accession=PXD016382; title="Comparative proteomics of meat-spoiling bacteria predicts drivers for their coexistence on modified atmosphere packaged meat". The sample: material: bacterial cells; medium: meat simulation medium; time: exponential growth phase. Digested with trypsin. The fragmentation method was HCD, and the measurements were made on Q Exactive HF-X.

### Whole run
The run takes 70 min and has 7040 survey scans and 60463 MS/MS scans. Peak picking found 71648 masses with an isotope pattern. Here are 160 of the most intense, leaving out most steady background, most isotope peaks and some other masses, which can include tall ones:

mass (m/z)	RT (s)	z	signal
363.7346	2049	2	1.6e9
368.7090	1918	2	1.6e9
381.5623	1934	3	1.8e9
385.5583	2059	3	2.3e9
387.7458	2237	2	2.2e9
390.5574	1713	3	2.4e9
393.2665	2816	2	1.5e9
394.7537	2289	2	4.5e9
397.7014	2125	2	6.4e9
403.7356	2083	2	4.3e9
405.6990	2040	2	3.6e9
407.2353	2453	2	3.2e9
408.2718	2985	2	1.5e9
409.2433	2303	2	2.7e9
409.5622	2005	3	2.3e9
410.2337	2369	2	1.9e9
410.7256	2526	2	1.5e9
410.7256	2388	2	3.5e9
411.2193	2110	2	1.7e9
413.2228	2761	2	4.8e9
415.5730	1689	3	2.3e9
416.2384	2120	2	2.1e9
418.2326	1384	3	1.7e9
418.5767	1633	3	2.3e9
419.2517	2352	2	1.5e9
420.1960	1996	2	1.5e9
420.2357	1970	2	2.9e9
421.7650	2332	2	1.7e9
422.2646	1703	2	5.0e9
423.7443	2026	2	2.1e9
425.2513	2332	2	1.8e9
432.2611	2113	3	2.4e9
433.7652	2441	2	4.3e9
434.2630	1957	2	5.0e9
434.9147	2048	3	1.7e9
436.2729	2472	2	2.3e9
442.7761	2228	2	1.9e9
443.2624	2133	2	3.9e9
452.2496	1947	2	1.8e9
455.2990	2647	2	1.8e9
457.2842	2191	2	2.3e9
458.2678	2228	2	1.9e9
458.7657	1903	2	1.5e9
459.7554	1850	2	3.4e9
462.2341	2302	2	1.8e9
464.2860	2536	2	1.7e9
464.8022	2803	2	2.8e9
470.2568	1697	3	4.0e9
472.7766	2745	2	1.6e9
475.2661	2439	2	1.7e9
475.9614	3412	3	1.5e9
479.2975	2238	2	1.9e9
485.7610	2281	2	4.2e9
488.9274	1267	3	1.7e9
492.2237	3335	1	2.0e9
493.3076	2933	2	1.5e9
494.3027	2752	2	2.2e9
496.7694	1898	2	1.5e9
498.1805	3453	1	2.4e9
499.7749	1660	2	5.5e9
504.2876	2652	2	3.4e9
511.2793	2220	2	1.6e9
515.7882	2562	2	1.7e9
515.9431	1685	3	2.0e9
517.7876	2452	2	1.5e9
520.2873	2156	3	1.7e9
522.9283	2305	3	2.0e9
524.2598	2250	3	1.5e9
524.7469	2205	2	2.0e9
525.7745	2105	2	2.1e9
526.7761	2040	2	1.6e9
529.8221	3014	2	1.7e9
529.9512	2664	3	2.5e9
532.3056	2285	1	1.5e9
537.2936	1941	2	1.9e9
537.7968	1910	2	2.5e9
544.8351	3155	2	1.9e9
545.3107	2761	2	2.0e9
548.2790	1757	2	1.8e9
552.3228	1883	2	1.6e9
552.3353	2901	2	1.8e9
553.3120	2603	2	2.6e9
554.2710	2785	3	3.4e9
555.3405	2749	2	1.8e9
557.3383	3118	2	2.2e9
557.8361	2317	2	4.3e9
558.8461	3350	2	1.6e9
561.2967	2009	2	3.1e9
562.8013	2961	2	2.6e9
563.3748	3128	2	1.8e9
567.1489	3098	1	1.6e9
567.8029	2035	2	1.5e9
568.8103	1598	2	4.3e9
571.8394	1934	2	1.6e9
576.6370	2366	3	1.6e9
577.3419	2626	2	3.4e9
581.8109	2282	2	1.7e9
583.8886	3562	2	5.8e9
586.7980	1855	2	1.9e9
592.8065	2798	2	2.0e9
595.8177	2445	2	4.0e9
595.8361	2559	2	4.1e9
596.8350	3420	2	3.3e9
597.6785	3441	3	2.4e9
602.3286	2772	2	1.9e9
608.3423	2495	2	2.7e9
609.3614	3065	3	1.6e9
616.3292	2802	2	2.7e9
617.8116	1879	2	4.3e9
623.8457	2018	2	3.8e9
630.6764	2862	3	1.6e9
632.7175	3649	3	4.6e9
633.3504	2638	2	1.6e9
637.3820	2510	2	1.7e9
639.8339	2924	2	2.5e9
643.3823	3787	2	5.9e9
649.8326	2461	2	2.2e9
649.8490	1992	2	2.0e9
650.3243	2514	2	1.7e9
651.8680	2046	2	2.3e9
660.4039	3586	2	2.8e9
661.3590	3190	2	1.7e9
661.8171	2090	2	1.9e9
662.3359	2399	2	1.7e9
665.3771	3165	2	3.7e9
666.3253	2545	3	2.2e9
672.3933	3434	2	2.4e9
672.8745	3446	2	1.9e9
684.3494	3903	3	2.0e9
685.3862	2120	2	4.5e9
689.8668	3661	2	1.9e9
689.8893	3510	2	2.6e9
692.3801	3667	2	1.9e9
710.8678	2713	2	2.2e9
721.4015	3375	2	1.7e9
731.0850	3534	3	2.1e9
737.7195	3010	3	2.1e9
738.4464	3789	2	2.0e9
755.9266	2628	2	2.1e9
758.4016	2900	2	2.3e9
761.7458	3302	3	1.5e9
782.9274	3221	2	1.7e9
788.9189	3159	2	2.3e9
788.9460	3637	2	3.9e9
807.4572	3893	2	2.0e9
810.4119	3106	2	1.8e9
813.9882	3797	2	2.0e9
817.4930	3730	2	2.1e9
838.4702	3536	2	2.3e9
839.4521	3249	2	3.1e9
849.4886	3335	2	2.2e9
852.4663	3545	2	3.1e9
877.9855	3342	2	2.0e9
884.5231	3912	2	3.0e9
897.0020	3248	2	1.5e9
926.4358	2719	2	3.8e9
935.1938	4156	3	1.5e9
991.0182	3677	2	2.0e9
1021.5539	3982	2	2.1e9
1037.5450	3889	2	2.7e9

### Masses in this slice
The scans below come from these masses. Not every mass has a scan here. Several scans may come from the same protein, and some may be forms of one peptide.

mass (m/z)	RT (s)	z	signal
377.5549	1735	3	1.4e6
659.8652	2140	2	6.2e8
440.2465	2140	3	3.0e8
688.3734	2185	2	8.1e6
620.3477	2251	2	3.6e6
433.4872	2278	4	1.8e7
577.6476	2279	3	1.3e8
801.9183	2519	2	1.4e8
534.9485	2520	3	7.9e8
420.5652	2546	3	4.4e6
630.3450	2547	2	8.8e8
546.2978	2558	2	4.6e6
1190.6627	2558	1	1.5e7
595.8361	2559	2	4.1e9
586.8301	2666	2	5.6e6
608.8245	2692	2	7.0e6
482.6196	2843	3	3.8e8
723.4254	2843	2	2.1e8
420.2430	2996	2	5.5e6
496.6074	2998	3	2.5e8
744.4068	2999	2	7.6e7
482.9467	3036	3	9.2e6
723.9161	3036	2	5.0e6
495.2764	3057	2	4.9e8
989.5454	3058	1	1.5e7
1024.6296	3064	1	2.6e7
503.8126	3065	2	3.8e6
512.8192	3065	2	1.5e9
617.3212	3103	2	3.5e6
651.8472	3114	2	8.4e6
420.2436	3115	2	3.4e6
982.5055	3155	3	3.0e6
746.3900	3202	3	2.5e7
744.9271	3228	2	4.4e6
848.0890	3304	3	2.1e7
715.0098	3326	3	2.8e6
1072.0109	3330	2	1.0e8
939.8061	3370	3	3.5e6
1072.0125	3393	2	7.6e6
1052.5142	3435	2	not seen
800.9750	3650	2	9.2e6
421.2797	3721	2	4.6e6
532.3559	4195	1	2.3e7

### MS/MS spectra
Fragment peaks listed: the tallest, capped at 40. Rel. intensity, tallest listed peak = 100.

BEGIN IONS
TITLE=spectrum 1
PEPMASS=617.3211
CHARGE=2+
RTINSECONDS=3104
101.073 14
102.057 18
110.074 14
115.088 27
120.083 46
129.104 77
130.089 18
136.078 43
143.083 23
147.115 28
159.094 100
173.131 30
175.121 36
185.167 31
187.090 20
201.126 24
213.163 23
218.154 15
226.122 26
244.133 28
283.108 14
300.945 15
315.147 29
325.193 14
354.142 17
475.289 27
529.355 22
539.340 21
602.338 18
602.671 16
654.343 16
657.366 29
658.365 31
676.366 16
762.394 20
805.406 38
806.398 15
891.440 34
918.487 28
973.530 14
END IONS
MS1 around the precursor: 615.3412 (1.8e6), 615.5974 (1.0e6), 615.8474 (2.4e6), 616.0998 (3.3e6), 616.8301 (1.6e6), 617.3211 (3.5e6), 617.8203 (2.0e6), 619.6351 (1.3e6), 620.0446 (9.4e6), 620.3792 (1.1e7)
Top hit: (carb)-VTVEEVNAAMK [80%] / GAWLELETDAK as its M+1 isotope [5%] / other [15%]
Protein: Glyceraldehyde-3-phosphate dehydrogenase (gap, A0A1D2K175), if the peptide is right
Peak identities, assuming the first: y1 (147.115), y7 (762.394), y8 (891.440), b1 (143.083), b2 (244.133), y1-H2O (129.104), y1-NH3 (130.089), b2-H2O (226.122), b3-H2O (325.193), a1 (115.088), imm. E (102.057)

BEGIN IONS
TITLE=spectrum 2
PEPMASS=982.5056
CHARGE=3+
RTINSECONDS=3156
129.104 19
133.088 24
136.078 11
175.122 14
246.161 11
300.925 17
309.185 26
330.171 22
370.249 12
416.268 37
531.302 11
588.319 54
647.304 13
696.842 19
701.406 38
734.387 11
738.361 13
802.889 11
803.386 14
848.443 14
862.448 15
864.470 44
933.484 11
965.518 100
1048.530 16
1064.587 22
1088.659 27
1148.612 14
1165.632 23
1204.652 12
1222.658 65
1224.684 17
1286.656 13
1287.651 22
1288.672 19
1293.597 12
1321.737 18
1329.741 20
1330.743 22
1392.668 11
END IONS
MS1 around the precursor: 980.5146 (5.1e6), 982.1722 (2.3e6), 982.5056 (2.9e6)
Top hit: KQISNYQADMNVTEVGTVTYIGDGIAR as its M+2 isotope [99%]
Protein: ATP synthase subunit alpha (atpA, A0A1D2K0N9)
Peak identities: y1 (175.122), y2 (246.161), y4 (416.268), y5 (531.302), y6 (588.319), y7 (701.406), y8 (864.470), y9 (965.518), y10 (1064.587), y11 (1165.632), y12 (1222.658), y13 (1321.737), y24++ (1287.651), b3 (370.249), b6 (734.387), b7 (862.448), b8 (933.484), b9 (1048.530), b11 (1293.597), b11++ (647.304), b12 (1392.668), b12++ (696.842), y11-NH3 (1148.612), y12-H2O (1204.652), b13-H2O++ (738.361), b14-H2O++ (802.889), b14-NH3++ (803.386), int. VTE (330.171), imm. Y (136.078)

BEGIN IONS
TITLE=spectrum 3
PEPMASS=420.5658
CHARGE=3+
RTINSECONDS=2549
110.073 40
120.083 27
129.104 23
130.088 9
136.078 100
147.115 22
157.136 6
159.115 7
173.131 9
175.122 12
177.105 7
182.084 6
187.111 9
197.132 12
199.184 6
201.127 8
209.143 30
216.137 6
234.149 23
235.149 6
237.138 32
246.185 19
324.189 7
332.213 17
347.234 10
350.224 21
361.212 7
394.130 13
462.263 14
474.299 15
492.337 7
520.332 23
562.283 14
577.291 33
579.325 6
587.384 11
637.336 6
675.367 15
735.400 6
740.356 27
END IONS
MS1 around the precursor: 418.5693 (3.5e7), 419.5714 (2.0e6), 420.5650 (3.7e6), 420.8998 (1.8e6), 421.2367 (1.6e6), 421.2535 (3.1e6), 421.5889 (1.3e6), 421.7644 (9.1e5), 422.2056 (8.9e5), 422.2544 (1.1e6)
Top hit: HVLAVYDDLSK [99%]
Protein: ATP synthase subunit alpha (atpA, A0A1D2K0N9)
Peak identities: y1 (147.115), y2 (234.149), y3 (347.234), y4 (462.263), y5 (577.291), y6 (740.356), b2 (237.138), b3 (350.224), b5 (520.332), y1-H2O (129.104), y1-NH3 (130.088), y2-H2O (216.137), b3-H2O (332.213), a2 (209.143), a5 (492.337), int. LS-CO (173.131), int. LS (201.127), int. YDD (394.130), imm. H (110.073), imm. Y (136.078)

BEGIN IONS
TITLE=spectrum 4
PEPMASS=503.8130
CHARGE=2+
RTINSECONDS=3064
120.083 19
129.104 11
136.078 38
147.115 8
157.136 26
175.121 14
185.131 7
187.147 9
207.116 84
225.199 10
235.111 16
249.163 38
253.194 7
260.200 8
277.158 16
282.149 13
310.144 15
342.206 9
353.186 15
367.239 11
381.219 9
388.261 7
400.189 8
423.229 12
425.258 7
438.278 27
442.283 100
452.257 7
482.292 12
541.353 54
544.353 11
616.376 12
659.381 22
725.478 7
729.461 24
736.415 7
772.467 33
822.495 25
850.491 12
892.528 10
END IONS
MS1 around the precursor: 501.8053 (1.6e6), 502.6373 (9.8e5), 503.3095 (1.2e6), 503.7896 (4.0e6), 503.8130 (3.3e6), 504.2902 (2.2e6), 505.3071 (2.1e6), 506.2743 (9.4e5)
Top hit: AID(-h2o)ALVPIGR [90%]
Protein: ATP synthase subunit alpha (atpA, A0A1D2K0N9)
Peak identities: y1 (175.121), y4 (442.283), y5 (541.353), y7 (725.478), y8 (822.495), b2 (185.131), b3 (282.149), b4 (353.186), y4-NH3 (425.258), a2 (157.136), int. VPIG (367.239), int. D(-h2o)ALV (381.219)

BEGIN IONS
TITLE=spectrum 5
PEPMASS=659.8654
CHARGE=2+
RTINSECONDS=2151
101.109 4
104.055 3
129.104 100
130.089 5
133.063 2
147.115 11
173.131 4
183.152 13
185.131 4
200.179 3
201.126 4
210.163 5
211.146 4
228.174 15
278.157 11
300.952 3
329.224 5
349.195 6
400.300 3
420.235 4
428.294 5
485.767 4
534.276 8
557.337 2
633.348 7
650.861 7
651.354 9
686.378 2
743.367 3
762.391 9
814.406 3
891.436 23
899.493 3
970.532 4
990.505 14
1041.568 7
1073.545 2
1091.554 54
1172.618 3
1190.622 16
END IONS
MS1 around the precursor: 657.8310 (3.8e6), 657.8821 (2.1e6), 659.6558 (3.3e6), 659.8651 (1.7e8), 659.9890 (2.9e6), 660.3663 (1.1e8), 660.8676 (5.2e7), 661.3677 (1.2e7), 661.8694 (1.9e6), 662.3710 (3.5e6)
Top hit: KVTVEEVNAAMK [99%]
Protein: Glyceraldehyde-3-phosphate dehydrogenase (gap, A0A1D2K175)
Peak identities: y1 (147.115), y2 (278.157), y3 (349.195), y4 (420.235), y5 (534.276), y6 (633.348), y7 (762.391), y8 (891.436), y9 (990.505), y10 (1091.554), y11 (1190.622), b2 (228.174), b3 (329.224), b4 (428.294), b5 (557.337), b6 (686.378), b8 (899.493), b9 (970.532), b9++ (485.767), b10 (1041.568), b11 (1172.618), y1-H2O (129.104), y1-NH3 (130.089), y10-H2O (1073.545), b2-H2O (210.163), b2-NH3 (211.146), a1 (101.109), a2 (200.179), a4 (400.300), parent-H2O++ (650.861), parent-NH3++ (651.354), int. VT-CO (173.131), int. VT (201.126), imm. M (104.055)

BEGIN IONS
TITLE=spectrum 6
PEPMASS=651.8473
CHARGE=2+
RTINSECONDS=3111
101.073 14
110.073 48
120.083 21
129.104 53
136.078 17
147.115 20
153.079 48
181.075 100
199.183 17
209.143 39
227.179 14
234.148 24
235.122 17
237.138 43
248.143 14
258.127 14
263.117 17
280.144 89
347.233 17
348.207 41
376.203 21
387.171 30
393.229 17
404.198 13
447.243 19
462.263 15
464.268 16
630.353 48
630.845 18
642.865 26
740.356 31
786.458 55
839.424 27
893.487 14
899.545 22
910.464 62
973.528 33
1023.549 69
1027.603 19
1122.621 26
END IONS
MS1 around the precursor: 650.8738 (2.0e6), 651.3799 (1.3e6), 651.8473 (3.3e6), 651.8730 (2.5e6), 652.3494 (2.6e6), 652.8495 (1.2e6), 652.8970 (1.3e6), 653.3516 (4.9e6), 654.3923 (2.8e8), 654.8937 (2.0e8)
Relative to scan 3, this peptide measures about 43.00 Da heavier. Shared peaks include scan 3's y1, y2, y3, y4 and y6. Moved by the same mass: that scan's b2 to 280.144, b3 to 393.229.
Top hit: (carb)-HVLAVYDDLSK [90%]
Protein: ATP synthase subunit alpha (atpA, A0A1D2K0N9)
Peak identities: y1 (147.115), y2 (234.148), y3 (347.233), y4 (462.263), y6 (740.356), y7 (839.424), y8 (910.464), y9 (1023.549), y10 (1122.621), b1 (181.075), b2 (280.144), b3 (393.229), b4 (464.268), y1-H2O (129.104), a1 (153.079), imm. H (110.073), imm. Y (136.078)

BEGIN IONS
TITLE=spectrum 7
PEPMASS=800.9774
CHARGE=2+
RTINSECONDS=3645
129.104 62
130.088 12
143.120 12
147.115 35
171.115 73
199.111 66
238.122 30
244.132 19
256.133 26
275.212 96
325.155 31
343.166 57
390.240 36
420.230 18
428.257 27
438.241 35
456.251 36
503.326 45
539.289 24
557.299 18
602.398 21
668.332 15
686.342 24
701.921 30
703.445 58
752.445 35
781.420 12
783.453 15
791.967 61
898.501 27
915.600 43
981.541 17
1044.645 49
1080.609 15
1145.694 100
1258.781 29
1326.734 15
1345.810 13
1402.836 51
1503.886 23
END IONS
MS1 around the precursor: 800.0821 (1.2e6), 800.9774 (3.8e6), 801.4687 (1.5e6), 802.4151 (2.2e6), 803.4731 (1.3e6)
Top hit: PTGSLTELVTVLDKK [99%]
Protein: Glyceraldehyde-3-phosphate dehydrogenase (gap, A0A1D2K175)
Peak identities: y1 (147.115), y2 (275.212), y3 (390.240), y4 (503.326), y5 (602.398), y6 (703.445), y8 (915.600), y9 (1044.645), y10 (1145.694), y11 (1258.781), y12 (1345.810), y13 (1402.836), y13++ (701.921), y14 (1503.886), y14++ (752.445), b2 (199.111), b3 (256.133), b4 (343.166), b5 (456.251), b6 (557.299), b7 (686.342), b9 (898.501), b13 (1326.734), y1-H2O (129.104), y1-NH3 (130.088), b3-H2O (238.122), b4-H2O (325.155), b5-H2O (438.241), b6-H2O (539.289), b7-H2O (668.332), b8-H2O (781.420), b10-H2O (981.541), b11-H2O (1080.609), a2 (171.115), a5 (428.257), parent-H2O++ (791.967), int. DK (244.132)

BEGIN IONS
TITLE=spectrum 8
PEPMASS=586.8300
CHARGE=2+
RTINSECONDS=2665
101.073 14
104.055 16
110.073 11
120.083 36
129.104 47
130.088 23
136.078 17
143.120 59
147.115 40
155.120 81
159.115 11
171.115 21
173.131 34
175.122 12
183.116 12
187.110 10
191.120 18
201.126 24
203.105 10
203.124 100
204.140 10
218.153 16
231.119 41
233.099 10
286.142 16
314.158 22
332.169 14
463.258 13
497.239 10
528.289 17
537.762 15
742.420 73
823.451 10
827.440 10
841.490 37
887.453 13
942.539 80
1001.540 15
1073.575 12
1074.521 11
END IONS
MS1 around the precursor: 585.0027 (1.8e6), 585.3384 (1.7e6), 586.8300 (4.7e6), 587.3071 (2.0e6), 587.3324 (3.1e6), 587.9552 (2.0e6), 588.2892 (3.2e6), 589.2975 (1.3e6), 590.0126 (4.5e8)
Top hit: VMTVGD(-h2o)TQLVK [45%] / VMTVGDT(-h2o)QLVK [40%] / other [15%]
Protein: Glyceraldehyde-3-phosphate dehydrogenase (gap, A0A1D2K175)
Peak identities, assuming the first: y1 (147.115), y7 (742.420), y8 (841.490), y9 (942.539), y10 (1073.575), b2 (231.119), b3 (332.169), y1-H2O (129.104), y1-NH3 (130.088), y9-NH3++ (463.258), y10-H2O++ (528.289), b3-H2O (314.158), a2 (203.124), int. TV-CO (173.131), int. TV-H2O (183.116), int. TV (201.126), int. MT (233.099), imm. Q (101.073), imm. M (104.055)

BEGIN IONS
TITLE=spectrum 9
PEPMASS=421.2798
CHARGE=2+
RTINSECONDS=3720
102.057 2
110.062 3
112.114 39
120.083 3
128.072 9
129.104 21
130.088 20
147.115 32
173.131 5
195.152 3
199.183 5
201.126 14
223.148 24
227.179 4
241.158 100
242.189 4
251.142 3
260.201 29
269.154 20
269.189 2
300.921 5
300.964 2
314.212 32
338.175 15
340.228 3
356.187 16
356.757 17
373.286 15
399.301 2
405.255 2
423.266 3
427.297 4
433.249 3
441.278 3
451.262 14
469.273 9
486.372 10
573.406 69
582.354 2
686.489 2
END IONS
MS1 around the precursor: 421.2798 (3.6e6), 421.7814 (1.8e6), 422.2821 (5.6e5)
Top hit: (+26)-ELSLLLK [90%]
Protein: ATP synthase subunit alpha (atpA, A0A1D2K0N9)
Peak identities: y1 (147.115), y2 (260.201), y3 (373.286), y4 (486.372), y5 (573.406), y6 (686.489), b2 (269.154), b3 (356.187), b4 (469.273), b5 (582.354), y1-H2O (129.104), y1-NH3 (130.088), y2-H2O (242.189), b2-H2O (251.142), b3-H2O (338.175), b4-H2O (451.262), a1 (128.072), a2 (241.158), a4 (441.278), int. LS-CO (173.131), int. LL-CO (199.183), int. LS (201.126), int. LL (227.179), int. LSL (314.212), int. LSLL (427.297), imm. E (102.057)

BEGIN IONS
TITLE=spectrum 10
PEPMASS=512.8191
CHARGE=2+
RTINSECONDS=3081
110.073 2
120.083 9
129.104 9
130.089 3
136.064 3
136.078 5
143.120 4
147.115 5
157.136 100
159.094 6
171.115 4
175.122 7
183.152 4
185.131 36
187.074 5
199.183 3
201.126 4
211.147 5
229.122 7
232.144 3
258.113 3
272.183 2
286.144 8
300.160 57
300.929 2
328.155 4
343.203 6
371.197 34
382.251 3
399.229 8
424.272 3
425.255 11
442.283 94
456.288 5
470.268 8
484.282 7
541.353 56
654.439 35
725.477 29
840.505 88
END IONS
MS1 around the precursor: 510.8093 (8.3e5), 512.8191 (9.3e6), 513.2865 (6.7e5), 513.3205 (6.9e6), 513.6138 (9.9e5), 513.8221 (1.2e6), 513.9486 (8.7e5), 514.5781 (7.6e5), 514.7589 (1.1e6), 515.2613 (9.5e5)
Relative to scan 4, this peptide measures about 18.01 Da heavier. Recurring here: scan 4's b2, y1, y4, y5 and y7. Shifted by that mass: that scan's b3 to 300.160, b4 to 371.197, y8 to 840.505.
Top hit: AIDALVPIGR [99%]
Protein: ATP synthase subunit alpha (atpA, A0A1D2K0N9)
Peak identities: y1 (175.122), y2 (232.144), y4 (442.283), y5 (541.353), y6 (654.439), y7 (725.477), y8 (840.505), b2 (185.131), b3 (300.160), b4 (371.197), b5 (484.282), y4-H2O (424.272), y4-NH3 (425.255), a2 (157.136), a4 (343.203), a5 (456.288), int. IG-CO (143.120), int. IG (171.115), int. PI-CO (183.152), int. DA (187.074), int. ID-CO (201.126), int. PI (211.147), int. ID (229.122), int. DALV (399.229)

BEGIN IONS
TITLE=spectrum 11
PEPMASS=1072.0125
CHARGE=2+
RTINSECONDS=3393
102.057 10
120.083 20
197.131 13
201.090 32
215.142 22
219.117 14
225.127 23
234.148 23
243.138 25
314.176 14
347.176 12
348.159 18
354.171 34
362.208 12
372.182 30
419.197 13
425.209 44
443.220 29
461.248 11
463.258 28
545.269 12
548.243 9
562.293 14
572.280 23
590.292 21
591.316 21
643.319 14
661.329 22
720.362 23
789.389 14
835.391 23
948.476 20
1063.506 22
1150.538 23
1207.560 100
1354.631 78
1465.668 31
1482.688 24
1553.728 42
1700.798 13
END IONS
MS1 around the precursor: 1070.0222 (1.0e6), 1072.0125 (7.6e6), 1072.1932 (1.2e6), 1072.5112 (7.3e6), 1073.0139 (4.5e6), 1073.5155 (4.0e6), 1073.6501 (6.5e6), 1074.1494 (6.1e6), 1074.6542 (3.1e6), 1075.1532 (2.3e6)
Top hit: ELEAFAQFGSDLDEQTQSK [99%]
Protein: ATP synthase subunit alpha (atpA, A0A1D2K0N9)
Peak identities: y2 (234.148), y3 (362.208), y4 (463.258), y5 (591.316), y6 (720.362), y7 (835.391), y8 (948.476), y9 (1063.506), y10 (1150.538), y11 (1207.560), y12 (1354.631), y13 (1482.688), y14 (1553.728), y15 (1700.798), b2 (243.138), b3 (372.182), b4 (443.220), b5 (590.292), b6 (661.329), b7 (789.389), y13-NH3 (1465.668), b2-H2O (225.127), b3-H2O (354.171), b4-H2O (425.209), b5-H2O (572.280), b6-H2O (643.319), a1 (102.057), a2 (215.142), a5 (562.293), int. EA (201.090), int. AF (219.117), int. LEA (314.176), int. FAQ (347.176), int. EAF (348.159), int. EAFA (419.197), int. LEAF (461.248), imm. F (120.083)

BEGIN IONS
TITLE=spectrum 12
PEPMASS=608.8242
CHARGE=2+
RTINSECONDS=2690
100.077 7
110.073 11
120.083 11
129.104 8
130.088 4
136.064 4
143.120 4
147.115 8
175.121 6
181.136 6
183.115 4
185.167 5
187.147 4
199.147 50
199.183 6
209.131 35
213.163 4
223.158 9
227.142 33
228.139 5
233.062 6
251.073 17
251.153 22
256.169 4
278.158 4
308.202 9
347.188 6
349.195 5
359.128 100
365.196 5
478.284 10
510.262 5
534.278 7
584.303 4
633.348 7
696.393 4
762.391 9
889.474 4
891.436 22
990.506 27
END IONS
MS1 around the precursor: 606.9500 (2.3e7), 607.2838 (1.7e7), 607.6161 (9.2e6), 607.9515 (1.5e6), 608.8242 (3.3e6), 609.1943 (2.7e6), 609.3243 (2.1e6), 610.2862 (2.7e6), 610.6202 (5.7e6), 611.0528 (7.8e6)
Relative to scan 5, this peptide measures about 102.08 Da lighter. Recurring here: that scan's y1, y2, y3, y5, y6, y7, y8 and y9. Shifted by that mass: that scan's b3 to 227.142 (b2 here), b6 to 584.303 (b5 here).
Top hit: (+26)-VTVEEVNAAMK [85%] / other [15%]
Protein: Glyceraldehyde-3-phosphate dehydrogenase (gap, A0A1D2K175)
Peak identities: y1 (147.115), y2 (278.158), y3 (349.195), y5 (534.278), y6 (633.348), y7 (762.391), y8 (891.436), y9 (990.506), b2 (227.142), b5 (584.303), y1-H2O (129.104), y1-NH3 (130.088), b2-H2O (209.131), b3-H2O (308.202), a2 (199.147)

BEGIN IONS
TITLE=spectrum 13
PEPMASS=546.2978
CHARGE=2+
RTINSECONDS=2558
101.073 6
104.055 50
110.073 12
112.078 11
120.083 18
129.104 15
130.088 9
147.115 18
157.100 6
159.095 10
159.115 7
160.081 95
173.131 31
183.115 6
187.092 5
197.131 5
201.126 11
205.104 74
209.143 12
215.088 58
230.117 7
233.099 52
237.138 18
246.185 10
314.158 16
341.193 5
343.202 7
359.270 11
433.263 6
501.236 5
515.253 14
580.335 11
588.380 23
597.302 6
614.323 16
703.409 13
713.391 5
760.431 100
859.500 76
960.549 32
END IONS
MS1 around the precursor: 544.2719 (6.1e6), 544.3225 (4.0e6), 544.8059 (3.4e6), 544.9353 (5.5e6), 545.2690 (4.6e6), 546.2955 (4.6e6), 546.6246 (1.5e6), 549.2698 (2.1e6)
Top hit: MTVGDTQLVK [99%]
Protein: Glyceraldehyde-3-phosphate dehydrogenase (gap, A0A1D2K175)
Peak identities: y1 (147.115), y2 (246.185), y3 (359.270), y5 (588.380), y6 (703.409), y7 (760.431), y8 (859.500), y9 (960.549), b2 (233.099), y1-H2O (129.104), y1-NH3 (130.088), y6-H2O++ (343.202), b2-H2O (215.088), b3-H2O (314.158), a2 (205.104), int. VG (157.100), int. TV-CO (173.131), int. TV-H2O (183.115), int. TV (201.126), int. TQ (230.117), imm. Q (101.073), imm. M (104.055)

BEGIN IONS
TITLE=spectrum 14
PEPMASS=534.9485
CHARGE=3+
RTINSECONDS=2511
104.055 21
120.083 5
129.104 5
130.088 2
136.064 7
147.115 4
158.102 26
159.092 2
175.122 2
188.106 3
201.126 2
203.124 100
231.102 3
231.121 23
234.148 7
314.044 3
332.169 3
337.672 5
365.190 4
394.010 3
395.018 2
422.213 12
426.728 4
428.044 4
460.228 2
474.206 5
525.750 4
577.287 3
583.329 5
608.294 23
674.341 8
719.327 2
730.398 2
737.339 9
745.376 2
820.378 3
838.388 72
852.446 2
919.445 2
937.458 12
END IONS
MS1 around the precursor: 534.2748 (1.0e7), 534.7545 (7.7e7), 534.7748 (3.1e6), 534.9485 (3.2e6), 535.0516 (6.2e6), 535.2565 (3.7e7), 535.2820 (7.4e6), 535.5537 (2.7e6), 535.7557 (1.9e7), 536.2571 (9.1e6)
Top hit: TRPVEFQAPGVMDR [90%]
Protein: ATP synthase subunit alpha (atpA, A0A1D2K0N9)
Peak identities: y1 (175.122), y5 (577.287), y6 (674.341), y6++ (337.672), y7 (745.376), b5 (583.329), b6 (730.398), imm. M (104.055), imm. F (120.083)
Probable co-eluting peptide: MVTEWGMSK, 2+, precursor 534.75. Ions: y1 (147.115), b2 (231.121), y2 (234.148), b3 (332.169), y3 (365.190), y4 (422.213), y5 (608.294), y6 (737.339), y7 (838.388), y8 (937.458)

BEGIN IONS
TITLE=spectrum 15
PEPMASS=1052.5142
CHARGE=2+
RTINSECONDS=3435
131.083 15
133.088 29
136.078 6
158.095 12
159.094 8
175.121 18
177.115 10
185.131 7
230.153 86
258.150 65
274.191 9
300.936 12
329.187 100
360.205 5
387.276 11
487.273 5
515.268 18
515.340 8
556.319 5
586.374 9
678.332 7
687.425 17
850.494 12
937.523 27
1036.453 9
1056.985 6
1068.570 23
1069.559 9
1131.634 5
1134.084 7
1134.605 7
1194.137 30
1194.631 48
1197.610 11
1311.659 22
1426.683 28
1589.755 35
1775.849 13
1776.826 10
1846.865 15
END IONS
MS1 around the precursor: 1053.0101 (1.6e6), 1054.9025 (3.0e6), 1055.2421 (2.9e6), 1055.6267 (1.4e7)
Top hit: (cam)-TVAWYDNEMSYTAQLVR [70%] / other [30%]
Protein: Glyceraldehyde-3-phosphate dehydrogenase (gap, A0A1D2K175), if the peptide is right
Peak identities: y1 (175.121), y2 (274.191), y3 (387.276), y4 (515.340), y5 (586.374), y6 (687.425), y7 (850.494), y8 (937.523), y9 (1068.570), y10 (1197.610), y11 (1311.659), y12 (1426.683), y13 (1589.755), y15 (1846.865), b2 (258.150), b3 (329.187), b4 (515.268), b5 (678.332), b8 (1036.453), y1-NH3 (158.095), a1 (131.083), a2 (230.153), a4 (487.273), imm. Y (136.078), imm. W (159.094)

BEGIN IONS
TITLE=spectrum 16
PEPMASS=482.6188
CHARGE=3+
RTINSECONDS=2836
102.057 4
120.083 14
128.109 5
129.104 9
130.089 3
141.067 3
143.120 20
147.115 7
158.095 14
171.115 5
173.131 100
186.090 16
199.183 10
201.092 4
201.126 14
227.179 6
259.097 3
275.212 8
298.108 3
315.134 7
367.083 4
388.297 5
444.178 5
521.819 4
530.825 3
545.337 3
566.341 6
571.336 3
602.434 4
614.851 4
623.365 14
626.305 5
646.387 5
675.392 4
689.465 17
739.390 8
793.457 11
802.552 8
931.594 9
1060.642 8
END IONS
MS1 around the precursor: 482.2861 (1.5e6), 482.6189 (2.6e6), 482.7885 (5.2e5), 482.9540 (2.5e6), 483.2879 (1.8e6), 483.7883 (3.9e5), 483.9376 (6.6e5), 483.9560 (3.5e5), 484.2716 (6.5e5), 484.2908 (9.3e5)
Top hit: SINAEEISTIIKK [99%]
Protein: ATP synthase subunit alpha (atpA, A0A1D2K0N9)
Peak identities: y1 (147.115), y2 (275.212), y3 (388.297), y5 (602.434), y6 (689.465), y7 (802.552), y8 (931.594), y9 (1060.642), y9++ (530.825), y10++ (566.341), y11++ (623.365), b2 (201.126), y1-H2O (129.104), y1-NH3 (130.089), y9-H2O++ (521.819), y11-NH3++ (614.851), a2 (173.131), int. NA-CO (158.095), int. NA (186.090), int. II-CO (199.183), int. AE (201.092), int. II (227.179), int. EE (259.097), int. NAE (315.134), int. NAEE (444.178), imm. E (102.057)

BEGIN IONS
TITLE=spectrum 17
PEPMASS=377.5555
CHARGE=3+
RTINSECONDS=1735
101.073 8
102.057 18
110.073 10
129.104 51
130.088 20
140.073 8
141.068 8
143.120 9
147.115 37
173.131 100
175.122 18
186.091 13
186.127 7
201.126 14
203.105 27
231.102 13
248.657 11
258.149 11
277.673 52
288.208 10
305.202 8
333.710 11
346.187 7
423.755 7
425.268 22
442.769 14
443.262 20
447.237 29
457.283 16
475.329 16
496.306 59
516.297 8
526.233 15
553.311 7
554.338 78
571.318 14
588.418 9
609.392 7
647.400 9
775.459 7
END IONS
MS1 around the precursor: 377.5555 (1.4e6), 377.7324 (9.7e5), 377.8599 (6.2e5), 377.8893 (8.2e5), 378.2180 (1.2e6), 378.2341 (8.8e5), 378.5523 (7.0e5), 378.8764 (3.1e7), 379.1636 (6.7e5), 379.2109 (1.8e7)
Top hit: VGGAAQIK(cam)AMK [60%] / VGGAAQIKAM(cam)K [10%] / other [30%]
Protein: ATP synthase subunit alpha (atpA, A0A1D2K0N9), if the peptide is right
Peak identities, assuming the first: y1 (147.115), y5 (647.400), y6 (775.459), y7++ (423.755), y10++ (516.297), y1-NH3 (130.088), a2 (129.104), a3 (186.127), imm. Q (101.073)

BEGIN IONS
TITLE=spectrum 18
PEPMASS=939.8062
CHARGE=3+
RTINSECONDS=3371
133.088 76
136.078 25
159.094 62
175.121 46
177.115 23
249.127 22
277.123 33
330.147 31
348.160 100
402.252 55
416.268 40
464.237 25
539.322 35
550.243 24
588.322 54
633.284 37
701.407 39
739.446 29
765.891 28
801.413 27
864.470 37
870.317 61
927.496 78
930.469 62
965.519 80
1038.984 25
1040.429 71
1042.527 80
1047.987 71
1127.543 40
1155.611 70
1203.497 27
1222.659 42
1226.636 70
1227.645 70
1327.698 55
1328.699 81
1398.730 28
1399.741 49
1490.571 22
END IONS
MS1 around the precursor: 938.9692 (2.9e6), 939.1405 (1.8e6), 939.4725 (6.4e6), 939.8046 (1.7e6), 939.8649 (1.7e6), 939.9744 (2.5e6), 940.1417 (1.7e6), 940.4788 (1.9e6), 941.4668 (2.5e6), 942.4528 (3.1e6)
Top hit: QISNYQADMNVTEVGTVTYIGDGIAR as its M+2 isotope [50%] / QISN(deam)YQADMNVTEVGTVTYIGDGIAR as its M+1 isotope [5%] / other [45%]
Protein: ATP synthase subunit alpha (atpA, A0A1D2K0N9), if the peptide is right
Peak identities, assuming the first: y1 (175.121), y4 (416.268), y6 (588.322), y7 (701.407), y8 (864.470), y9 (965.519), y12 (1222.659), imm. Y (136.078)

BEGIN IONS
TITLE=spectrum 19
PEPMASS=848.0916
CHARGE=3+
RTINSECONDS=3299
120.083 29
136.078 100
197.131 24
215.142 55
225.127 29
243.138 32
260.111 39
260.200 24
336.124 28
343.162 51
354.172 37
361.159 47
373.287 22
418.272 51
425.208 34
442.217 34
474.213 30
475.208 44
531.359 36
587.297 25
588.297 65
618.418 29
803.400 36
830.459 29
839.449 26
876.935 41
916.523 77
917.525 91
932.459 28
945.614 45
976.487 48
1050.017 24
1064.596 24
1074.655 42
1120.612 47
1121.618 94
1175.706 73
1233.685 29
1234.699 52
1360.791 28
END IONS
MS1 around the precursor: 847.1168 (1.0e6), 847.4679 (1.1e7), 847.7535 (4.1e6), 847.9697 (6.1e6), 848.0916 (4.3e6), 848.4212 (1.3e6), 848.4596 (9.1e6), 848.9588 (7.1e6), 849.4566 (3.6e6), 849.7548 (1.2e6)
Top hit: ELEAFAQFGSDLDEQTQSKLER as its M+1 isotope [60%] / other [40%]
Protein: ATP synthase subunit alpha (atpA, A0A1D2K0N9), if the peptide is right
Peak identities: y14++ (803.400), y15++ (876.935), y17++ (976.487), y18++ (1050.017), b2 (243.138), y16-NH3++ (932.459), b2-H2O (225.127), b3-H2O (354.172), b4-H2O (425.208), a2 (215.142), imm. F (120.083)

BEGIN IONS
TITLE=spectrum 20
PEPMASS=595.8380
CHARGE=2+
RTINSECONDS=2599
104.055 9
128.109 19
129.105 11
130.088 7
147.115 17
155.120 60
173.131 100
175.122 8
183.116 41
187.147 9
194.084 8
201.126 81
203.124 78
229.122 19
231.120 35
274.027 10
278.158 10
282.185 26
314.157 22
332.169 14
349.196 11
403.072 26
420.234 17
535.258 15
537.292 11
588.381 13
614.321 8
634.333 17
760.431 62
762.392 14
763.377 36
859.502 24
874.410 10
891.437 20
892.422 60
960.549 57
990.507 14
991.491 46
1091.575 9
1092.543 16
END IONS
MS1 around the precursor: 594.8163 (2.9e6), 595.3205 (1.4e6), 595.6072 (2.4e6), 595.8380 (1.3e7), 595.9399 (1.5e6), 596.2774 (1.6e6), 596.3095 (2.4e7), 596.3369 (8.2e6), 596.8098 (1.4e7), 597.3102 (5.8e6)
Against scan 13, the neutral mass is about 99.08 Da heavier. The peaks in common include that scan's y1, y5, y7, y8 and y9.
Top hit: VMTVGDTQLVK [99%]
Protein: Glyceraldehyde-3-phosphate dehydrogenase (gap, A0A1D2K175)
Peak identities: y1 (147.115), y5 (588.381), y7 (760.431), y8 (859.502), y9 (960.549), b2 (231.120), b3 (332.169), y1-H2O (129.105), y1-NH3 (130.088), y10-H2O++ (537.292), b3-H2O (314.157), a2 (203.124), imm. M (104.055)

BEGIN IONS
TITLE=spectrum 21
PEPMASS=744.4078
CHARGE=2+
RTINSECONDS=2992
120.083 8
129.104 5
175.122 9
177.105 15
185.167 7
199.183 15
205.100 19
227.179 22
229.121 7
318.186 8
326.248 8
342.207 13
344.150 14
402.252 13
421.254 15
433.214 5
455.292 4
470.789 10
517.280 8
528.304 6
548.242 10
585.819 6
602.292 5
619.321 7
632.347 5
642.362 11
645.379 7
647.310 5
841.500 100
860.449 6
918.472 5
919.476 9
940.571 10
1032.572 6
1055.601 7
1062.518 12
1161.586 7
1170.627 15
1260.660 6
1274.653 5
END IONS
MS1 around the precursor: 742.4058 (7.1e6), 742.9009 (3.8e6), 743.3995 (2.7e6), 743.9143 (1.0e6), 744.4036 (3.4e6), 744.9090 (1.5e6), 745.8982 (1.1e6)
Top hit: GFLDDVPVKDINR [99%]
Protein: ATP synthase subunit alpha (atpA, A0A1D2K0N9)
Peak identities: y1 (175.122), y3 (402.252), y4 (517.280), y5 (645.379), y7 (841.500), y7++ (421.254), y8 (940.571), y8++ (470.789), y9 (1055.601), y9++ (528.304), y10 (1170.627), y10++ (585.819), y11++ (642.362), b2 (205.100), b3 (318.186), b4 (433.214), b5 (548.242), b6 (647.310), a2 (177.105), a6 (619.321), int. LD (229.121), int. LDD (344.150), imm. F (120.083)
Probable co-eluting peptide: IIVVSDEVAADTVR, 2+, precursor 743.92. Ions: b2 (227.179), b3 (326.248), y6 (632.347), y10 (1062.518), y11 (1161.586), y12 (1260.660)

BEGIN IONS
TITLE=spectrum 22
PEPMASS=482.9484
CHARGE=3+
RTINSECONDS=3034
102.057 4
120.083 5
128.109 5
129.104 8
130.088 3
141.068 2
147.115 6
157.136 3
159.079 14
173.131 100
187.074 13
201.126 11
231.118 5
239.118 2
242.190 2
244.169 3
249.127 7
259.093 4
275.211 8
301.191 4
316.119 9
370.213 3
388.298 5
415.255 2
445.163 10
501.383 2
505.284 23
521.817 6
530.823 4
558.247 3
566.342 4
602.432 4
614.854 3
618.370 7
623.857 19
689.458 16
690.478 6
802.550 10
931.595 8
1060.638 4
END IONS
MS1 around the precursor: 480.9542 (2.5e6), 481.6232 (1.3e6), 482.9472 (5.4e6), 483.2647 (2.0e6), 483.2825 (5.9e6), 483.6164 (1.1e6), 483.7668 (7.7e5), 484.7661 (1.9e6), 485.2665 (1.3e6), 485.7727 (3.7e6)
Against scan 16, the neutral mass is about 0.99 Da heavier. The peaks in common include scan 16's y3, y5, y6, y7, y8, y9, y9++ and y10++. Moved by the same mass, divided by the ion's charge: scan 16's y11++ to 623.857.
Top hit: SIN(deam)AEEISTIIKK [99%]
Protein: ATP synthase subunit alpha (atpA, A0A1D2K0N9)
Peak identities: y1 (147.115), y2 (275.211), y3 (388.298), y4 (501.383), y5 (602.432), y6 (689.458), y7 (802.550), y8 (931.595), y9 (1060.638), y9++ (530.823), y10++ (566.342), y11++ (623.857), b2 (201.126), y1-H2O (129.104), y1-NH3 (130.088), y9-H2O++ (521.817), y11-H2O++ (614.854), a2 (173.131), int. N(deam)A-CO (159.079), int. N(deam)A (187.074), int. IK (242.190), int. N(deam)AE (316.119), int. N(deam)AEE (445.163), imm. E (102.057)

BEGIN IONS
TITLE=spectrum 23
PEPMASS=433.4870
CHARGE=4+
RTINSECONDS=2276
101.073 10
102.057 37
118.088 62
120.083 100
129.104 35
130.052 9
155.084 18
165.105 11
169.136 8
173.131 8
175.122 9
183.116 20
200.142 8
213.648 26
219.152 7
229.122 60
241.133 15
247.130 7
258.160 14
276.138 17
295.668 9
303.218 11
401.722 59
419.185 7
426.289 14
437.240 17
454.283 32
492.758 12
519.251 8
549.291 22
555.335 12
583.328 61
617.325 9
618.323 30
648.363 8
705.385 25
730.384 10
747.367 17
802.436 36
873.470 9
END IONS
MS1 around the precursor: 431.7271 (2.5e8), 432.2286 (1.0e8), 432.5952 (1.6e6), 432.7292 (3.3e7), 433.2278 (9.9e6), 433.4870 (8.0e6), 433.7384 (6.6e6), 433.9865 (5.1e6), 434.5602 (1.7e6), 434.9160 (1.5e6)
Compared with scan 14, the neutral mass is about 128.10 Da heavier. Shared peaks include scan 14's b5. Shifted by that mass, divided by the ion's charge: that scan's y1 to 303.218 (y2 here), y5 to 705.385 (y6 here), y6 to 802.436 (y7 here), y6++ to 401.722 (y7++ here), y7 to 873.470 (y8 here).
Top hit: TRPVEFQAPGVMDRK [99%]
Protein: ATP synthase subunit alpha (atpA, A0A1D2K0N9)
Peak identities: y2 (303.218), y4 (549.291), y5 (648.363), y6 (705.385), y7 (802.436), y7++ (401.722), y8 (873.470), y8++ (437.240), b2 (258.160), b4 (454.283), b5 (583.328), y1-H2O (129.104), y9-NH3++ (492.758), b2-NH3 (241.133), a4 (426.289), a5 (555.335), int. PG (155.084), int. VE (229.122), int. FQ (276.138), imm. Q (101.073), imm. E (102.057), imm. F (120.083)

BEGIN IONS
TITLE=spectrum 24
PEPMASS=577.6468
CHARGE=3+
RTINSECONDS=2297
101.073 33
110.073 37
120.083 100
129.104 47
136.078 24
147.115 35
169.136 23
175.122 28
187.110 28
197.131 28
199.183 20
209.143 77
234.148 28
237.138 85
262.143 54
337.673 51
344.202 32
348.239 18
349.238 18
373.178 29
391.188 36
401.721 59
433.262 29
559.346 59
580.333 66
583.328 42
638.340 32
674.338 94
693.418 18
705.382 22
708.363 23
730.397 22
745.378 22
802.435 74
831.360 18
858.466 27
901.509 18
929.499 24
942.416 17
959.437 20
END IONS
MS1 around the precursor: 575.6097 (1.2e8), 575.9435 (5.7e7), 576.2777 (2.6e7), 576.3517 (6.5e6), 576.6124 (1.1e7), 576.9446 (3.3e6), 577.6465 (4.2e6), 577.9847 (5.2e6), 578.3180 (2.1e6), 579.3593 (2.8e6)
Same neutral mass as scan 23, at another charge and at about the same time. The peaks in common include that scan's b5, y6, y7 and y7++.
Top hit: TRPVEFQAPGVMDRK [90%]
Protein: ATP synthase subunit alpha (atpA, A0A1D2K0N9)
Peak identities: y1 (147.115), y6 (705.382), y7 (802.435), y7++ (401.721), b5 (583.328), b6 (730.397), b7 (858.466), b8 (929.499), y1-H2O (129.104), imm. Q (101.073), imm. F (120.083)

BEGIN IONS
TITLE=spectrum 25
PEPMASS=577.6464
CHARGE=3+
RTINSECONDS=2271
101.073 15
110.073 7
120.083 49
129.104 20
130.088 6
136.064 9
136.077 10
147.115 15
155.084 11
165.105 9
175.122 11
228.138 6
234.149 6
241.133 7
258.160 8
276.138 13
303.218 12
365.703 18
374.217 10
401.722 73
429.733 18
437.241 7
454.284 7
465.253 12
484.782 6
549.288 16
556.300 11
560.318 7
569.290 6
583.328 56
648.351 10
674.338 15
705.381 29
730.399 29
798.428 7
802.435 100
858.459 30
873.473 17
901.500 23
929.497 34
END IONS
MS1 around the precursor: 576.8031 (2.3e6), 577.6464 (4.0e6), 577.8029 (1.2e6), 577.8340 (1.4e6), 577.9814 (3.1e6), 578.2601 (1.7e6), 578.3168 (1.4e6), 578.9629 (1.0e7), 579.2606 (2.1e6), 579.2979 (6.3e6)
Same precursor as scan 24 and at about the same time. Shared peaks include scan 24's b5, b6, b7, b8, y1, y6, y7 and y7++.
Top hit: TRPVEFQAPGVMDRK [99%]
Protein: ATP synthase subunit alpha (atpA, A0A1D2K0N9)
Peak identities: y1 (147.115), y2 (303.218), y4 (549.288), y6 (705.381), y7 (802.435), y7++ (401.722), y8 (873.473), y8++ (437.241), b2 (258.160), b4 (454.284), b5 (583.328), b6 (730.399), b6++ (365.703), b7 (858.459), b7++ (429.733), b8 (929.497), b8++ (465.253), y1-H2O (129.104), y1-NH3 (130.088), b2-NH3 (241.133), a8 (901.500), int. PG (155.084), int. FQ (276.138), imm. Q (101.073), imm. F (120.083)

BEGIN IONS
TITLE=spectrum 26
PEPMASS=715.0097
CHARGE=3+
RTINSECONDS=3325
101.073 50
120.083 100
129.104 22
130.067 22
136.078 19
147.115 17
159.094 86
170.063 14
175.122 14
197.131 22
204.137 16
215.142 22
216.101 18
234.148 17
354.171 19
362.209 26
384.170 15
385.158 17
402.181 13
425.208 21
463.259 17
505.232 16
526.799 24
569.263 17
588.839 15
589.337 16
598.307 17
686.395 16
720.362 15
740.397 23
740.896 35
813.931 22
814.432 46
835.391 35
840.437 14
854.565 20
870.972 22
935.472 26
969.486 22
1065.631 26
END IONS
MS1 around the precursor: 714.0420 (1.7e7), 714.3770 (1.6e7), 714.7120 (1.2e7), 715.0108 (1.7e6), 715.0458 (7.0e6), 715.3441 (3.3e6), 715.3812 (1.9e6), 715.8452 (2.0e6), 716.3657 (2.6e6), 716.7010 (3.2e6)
Same neutral mass as scan 11, in a different charge state. The peaks in common include that scan's y2, y3, y4, y6 and y7.
Top hit: ELEAFAQFGSDLDEQTQSK [90%]
Protein: ATP synthase subunit alpha (atpA, A0A1D2K0N9)
Peak identities: y1 (147.115), y2 (234.148), y3 (362.209), y4 (463.259), y6 (720.362), y7 (835.391), y1-H2O (129.104), b3-H2O (354.171), b4-H2O (425.208), a2 (215.142), imm. Q (101.073), imm. F (120.083)

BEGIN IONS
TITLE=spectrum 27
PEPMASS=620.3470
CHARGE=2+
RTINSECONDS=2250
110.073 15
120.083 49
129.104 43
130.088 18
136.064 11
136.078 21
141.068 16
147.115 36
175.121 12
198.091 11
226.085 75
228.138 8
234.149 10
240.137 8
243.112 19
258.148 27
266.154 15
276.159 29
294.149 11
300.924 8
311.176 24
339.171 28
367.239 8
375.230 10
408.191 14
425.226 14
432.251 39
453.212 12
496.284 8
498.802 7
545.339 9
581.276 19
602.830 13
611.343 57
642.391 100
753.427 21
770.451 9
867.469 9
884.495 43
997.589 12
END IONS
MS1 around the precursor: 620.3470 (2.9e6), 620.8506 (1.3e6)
Top hit: not identified

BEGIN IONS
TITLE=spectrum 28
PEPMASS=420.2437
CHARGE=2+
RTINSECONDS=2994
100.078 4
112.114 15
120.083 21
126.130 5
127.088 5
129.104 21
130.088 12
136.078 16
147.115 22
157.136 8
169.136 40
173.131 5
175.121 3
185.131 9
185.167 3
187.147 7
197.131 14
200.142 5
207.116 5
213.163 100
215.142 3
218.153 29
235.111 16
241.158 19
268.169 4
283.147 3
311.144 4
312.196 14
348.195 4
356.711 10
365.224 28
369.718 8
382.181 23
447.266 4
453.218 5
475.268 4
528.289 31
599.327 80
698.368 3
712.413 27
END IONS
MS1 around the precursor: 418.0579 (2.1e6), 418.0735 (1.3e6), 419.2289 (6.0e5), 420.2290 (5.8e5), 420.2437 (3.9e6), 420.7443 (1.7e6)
Top hit: (+26)-TLAYFAK [85%] / other [15%]
Protein: Glyceraldehyde-3-phosphate dehydrogenase (gap, A0A1D2K175)
Peak identities: y1 (147.115), y2 (218.153), y3 (365.224), y4 (528.289), y5 (599.327), y6 (712.413), y6++ (356.711), b2 (241.158), b3 (312.196), y1-H2O (129.104), y1-NH3 (130.088), y2-H2O (200.142), y3-NH3 (348.195), a1 (100.078), a2 (213.163), int. LA-CO (157.136), int. LA (185.131), int. AY-CO (207.116), int. AY (235.111), int. YF-CO (283.147), int. YF (311.144), int. AYF (382.181), int. AYFA (453.218), imm. F (120.083), imm. Y (136.078)

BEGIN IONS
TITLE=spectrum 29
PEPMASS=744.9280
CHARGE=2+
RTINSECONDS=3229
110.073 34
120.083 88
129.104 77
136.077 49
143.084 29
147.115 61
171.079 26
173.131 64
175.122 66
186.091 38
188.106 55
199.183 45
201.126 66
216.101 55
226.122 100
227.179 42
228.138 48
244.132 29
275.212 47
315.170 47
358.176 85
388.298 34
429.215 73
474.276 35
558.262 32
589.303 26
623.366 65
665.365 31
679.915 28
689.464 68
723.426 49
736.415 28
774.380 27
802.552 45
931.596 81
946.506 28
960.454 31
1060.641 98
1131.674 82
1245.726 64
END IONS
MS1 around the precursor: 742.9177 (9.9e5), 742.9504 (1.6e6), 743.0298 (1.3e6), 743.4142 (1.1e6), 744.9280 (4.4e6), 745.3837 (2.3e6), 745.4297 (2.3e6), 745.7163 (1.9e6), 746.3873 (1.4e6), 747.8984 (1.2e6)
Against scan 16, this peptide measures about 43.01 Da heavier. Shared peaks include that scan's y1, y2, y3, y6, y7, y8, y9 and y11++. Shifted by that mass: that scan's b2 to 244.132.
Top hit: (carb)-SINAEEISTIIKK [90%]
Protein: ATP synthase subunit alpha (atpA, A0A1D2K0N9)
Peak identities: y1 (147.115), y2 (275.212), y3 (388.298), y6 (689.464), y7 (802.552), y8 (931.596), y9 (1060.641), y10 (1131.674), y11 (1245.726), y11++ (623.366), y12++ (679.915), b2 (244.132), b3 (358.176), b4 (429.215), b5 (558.262), y1-H2O (129.104), b2-H2O (226.122), parent-NH3++ (736.415), int. IS-CO (173.131), int. NA (186.091), int. II-CO (199.183), int. IS (201.126), int. II (227.179), int. IN (228.138)

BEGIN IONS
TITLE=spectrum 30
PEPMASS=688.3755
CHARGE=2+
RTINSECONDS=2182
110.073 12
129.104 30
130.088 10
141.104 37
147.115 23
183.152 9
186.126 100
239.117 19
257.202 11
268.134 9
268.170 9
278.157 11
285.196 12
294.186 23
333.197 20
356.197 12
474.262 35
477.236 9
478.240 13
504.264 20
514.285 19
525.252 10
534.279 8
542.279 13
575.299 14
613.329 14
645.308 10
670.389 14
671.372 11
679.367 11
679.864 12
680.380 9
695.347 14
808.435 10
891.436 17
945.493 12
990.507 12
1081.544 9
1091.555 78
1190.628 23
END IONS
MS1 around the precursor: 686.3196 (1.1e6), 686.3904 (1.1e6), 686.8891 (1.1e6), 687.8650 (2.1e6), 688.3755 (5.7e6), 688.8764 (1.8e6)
Against scan 5, this peptide measures about 57.02 Da heavier. The peaks in common include that scan's y1, y2, y5, y8, y9, y10 and y11. Shifted by that mass, divided by the ion's charge: that scan's b2 to 285.196, b9++ to 514.285.
Top hit: (cam)-KVTVEEVNAAMK [50%] / K(cam)VTVEEVNAAMK [40%]
Protein: Glyceraldehyde-3-phosphate dehydrogenase (gap, A0A1D2K175)
Peak identities, assuming the first: y1 (147.115), y2 (278.157), y5 (534.279), y8 (891.436), y9 (990.507), y10 (1091.555), y11 (1190.628), b1 (186.126), b2 (285.196), b9++ (514.285), y1-H2O (129.104), y1-NH3 (130.088), b2-NH3 (268.170), a2 (257.202), parent-H2O++ (679.367), parent-NH3++ (679.864), int. VNAA (356.197)

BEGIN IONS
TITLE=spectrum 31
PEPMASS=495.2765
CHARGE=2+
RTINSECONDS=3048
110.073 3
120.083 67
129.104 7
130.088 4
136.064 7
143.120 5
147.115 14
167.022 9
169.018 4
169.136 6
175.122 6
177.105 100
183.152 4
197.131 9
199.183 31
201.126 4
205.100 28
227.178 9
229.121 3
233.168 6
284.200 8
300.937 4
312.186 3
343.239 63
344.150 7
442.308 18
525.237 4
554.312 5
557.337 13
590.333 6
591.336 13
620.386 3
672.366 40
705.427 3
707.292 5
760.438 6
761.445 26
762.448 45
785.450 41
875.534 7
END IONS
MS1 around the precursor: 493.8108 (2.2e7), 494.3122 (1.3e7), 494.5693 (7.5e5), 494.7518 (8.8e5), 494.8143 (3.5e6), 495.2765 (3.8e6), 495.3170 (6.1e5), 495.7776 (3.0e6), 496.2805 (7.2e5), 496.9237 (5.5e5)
Relative to scan 21, the neutral mass is about 498.26 Da lighter. Recurring here: that scan's b2. Moved by the same mass: scan 21's y5 to 147.115 (y1 here), y7 to 343.239 (y3 here), y8 to 442.308 (y4 here), y9 to 557.337 (y5 here), y10 to 672.366 (y6 here).
Top hit: GFLDDVPVK [99%]
Protein: ATP synthase subunit alpha (atpA, A0A1D2K0N9)
Peak identities: y1 (147.115), y3 (343.239), y4 (442.308), y5 (557.337), y6 (672.366), y7 (785.450), b2 (205.100), y1-H2O (129.104), y1-NH3 (130.088), a2 (177.105), int. VP-CO (169.136), int. VP (197.131), int. LD-CO (201.126), int. LD (229.121), int. LDD (344.150), imm. F (120.083)

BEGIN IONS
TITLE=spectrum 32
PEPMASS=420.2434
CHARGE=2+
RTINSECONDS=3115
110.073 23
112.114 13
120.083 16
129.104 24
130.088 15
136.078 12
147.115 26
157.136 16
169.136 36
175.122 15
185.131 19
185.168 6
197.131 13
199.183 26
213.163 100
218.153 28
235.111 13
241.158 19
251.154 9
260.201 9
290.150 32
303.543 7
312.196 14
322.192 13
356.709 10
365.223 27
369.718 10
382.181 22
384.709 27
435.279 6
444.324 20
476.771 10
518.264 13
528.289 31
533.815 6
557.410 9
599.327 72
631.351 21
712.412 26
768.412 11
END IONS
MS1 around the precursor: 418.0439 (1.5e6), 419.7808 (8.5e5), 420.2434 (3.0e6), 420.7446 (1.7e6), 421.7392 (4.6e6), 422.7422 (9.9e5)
The same precursor as scan 28, but 2 min later. Shared peaks include scan 28's b3, y1, y2, y3, y4, y5, y6 and y6++.
Top hit: (+26)-TLAYFAK [80%] / other [20%]
Protein: Glyceraldehyde-3-phosphate dehydrogenase (gap, A0A1D2K175), if the peptide is right
Peak identities: y1 (147.115), y2 (218.153), y3 (365.223), y4 (528.289), y5 (599.327), y6 (712.412), y6++ (356.709), b2 (241.158), b3 (312.196), y1-H2O (129.104), y1-NH3 (130.088), a2 (213.163), int. LA-CO (157.136), int. LA (185.131), int. AY (235.111), int. AYF (382.181), imm. F (120.083), imm. Y (136.078)

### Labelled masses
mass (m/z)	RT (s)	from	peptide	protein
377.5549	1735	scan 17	VGGAAQIK(cam)AMK (uncertain)	atpA, if the peptide is right
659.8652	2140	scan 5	KVTVEEVNAAMK	gap
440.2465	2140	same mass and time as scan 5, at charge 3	KVTVEEVNAAMK	gap
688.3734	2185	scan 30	(cam)-KVTVEEVNAAMK (site uncertain)	gap
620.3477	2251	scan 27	not assigned	-
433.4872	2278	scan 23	TRPVEFQAPGVMDRK	atpA
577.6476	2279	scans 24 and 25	TRPVEFQAPGVMDRK	atpA
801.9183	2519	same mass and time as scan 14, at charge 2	TRPVEFQAPGVMDR	atpA
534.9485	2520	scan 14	TRPVEFQAPGVMDR	atpA
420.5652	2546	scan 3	HVLAVYDDLSK	atpA
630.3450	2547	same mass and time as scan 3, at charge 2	HVLAVYDDLSK	atpA
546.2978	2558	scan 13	MTVGDTQLVK	gap
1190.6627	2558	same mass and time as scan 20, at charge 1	VMTVGDTQLVK	gap
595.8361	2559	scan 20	VMTVGDTQLVK	gap
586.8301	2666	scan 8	VMTVGD(-h2o)TQLVK (site uncertain)	gap
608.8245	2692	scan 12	(+26)-VTVEEVNAAMK	gap
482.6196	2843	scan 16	SINAEEISTIIKK	atpA
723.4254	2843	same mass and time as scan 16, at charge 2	SINAEEISTIIKK	atpA
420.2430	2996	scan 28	(+26)-TLAYFAK	gap
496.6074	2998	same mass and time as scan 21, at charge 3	GFLDDVPVKDINR	atpA
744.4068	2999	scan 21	GFLDDVPVKDINR	atpA
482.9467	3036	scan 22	SIN(deam)AEEISTIIKK	atpA
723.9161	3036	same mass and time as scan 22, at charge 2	SIN(deam)AEEISTIIKK	atpA
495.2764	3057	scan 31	GFLDDVPVK	atpA
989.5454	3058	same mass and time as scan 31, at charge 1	GFLDDVPVK	atpA
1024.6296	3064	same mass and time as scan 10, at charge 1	AIDALVPIGR	atpA
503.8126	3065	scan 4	AID(-h2o)ALVPIGR	atpA
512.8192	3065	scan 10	AIDALVPIGR	atpA
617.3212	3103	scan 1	(carb)-VTVEEVNAAMK (uncertain)	gap, if the peptide is right
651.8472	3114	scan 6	(carb)-HVLAVYDDLSK	atpA
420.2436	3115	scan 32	(+26)-TLAYFAK (uncertain)	gap, if the peptide is right
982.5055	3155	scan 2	KQISNYQADMNVTEVGTVTYIGDGIAR as its M+2 isotope	atpA
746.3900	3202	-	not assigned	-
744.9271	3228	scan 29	(carb)-SINAEEISTIIKK	atpA
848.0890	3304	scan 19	ELEAFAQFGSDLDEQTQSKLER as its M+1 isotope (uncertain)	atpA, if the peptide is right
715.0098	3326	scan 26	ELEAFAQFGSDLDEQTQSK	atpA
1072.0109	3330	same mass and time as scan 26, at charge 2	ELEAFAQFGSDLDEQTQSK	atpA
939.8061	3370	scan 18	QISNYQADMNVTEVGTVTYIGDGIAR as its M+2 isotope (only a guess)	atpA, if the peptide is right
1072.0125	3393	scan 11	ELEAFAQFGSDLDEQTQSK	atpA
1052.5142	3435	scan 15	(cam)-TVAWYDNEMSYTAQLVR (uncertain)	gap, if the peptide is right
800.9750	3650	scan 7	PTGSLTELVTVLDKK	gap
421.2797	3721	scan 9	(+26)-ELSLLLK	atpA
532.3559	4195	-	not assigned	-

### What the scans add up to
- Scans 2, 3, 4, 6, 9, 10, 11, 14, 16, 21, 22, 23, 24, 25, 26, 29 and 31: 10 peptides of ATP synthase subunit alpha (atpA, A0A1D2K0N9). These scans cover residues 2-40, 126-140, 152-161, 255-265, 272-278, 391-409 and 443-455 of its 503 residues. Scans 17, 18 and 19 may belong here too.
- Scans 5, 7, 8, 12, 13, 20, 28 and 30: 6 peptides of Glyceraldehyde-3-phosphate dehydrogenase (gap, A0A1D2K175). These scans cover residues 238-263, 301-311 and 329-335 of its 338 residues. Scans 1, 15 and 32 may belong here too.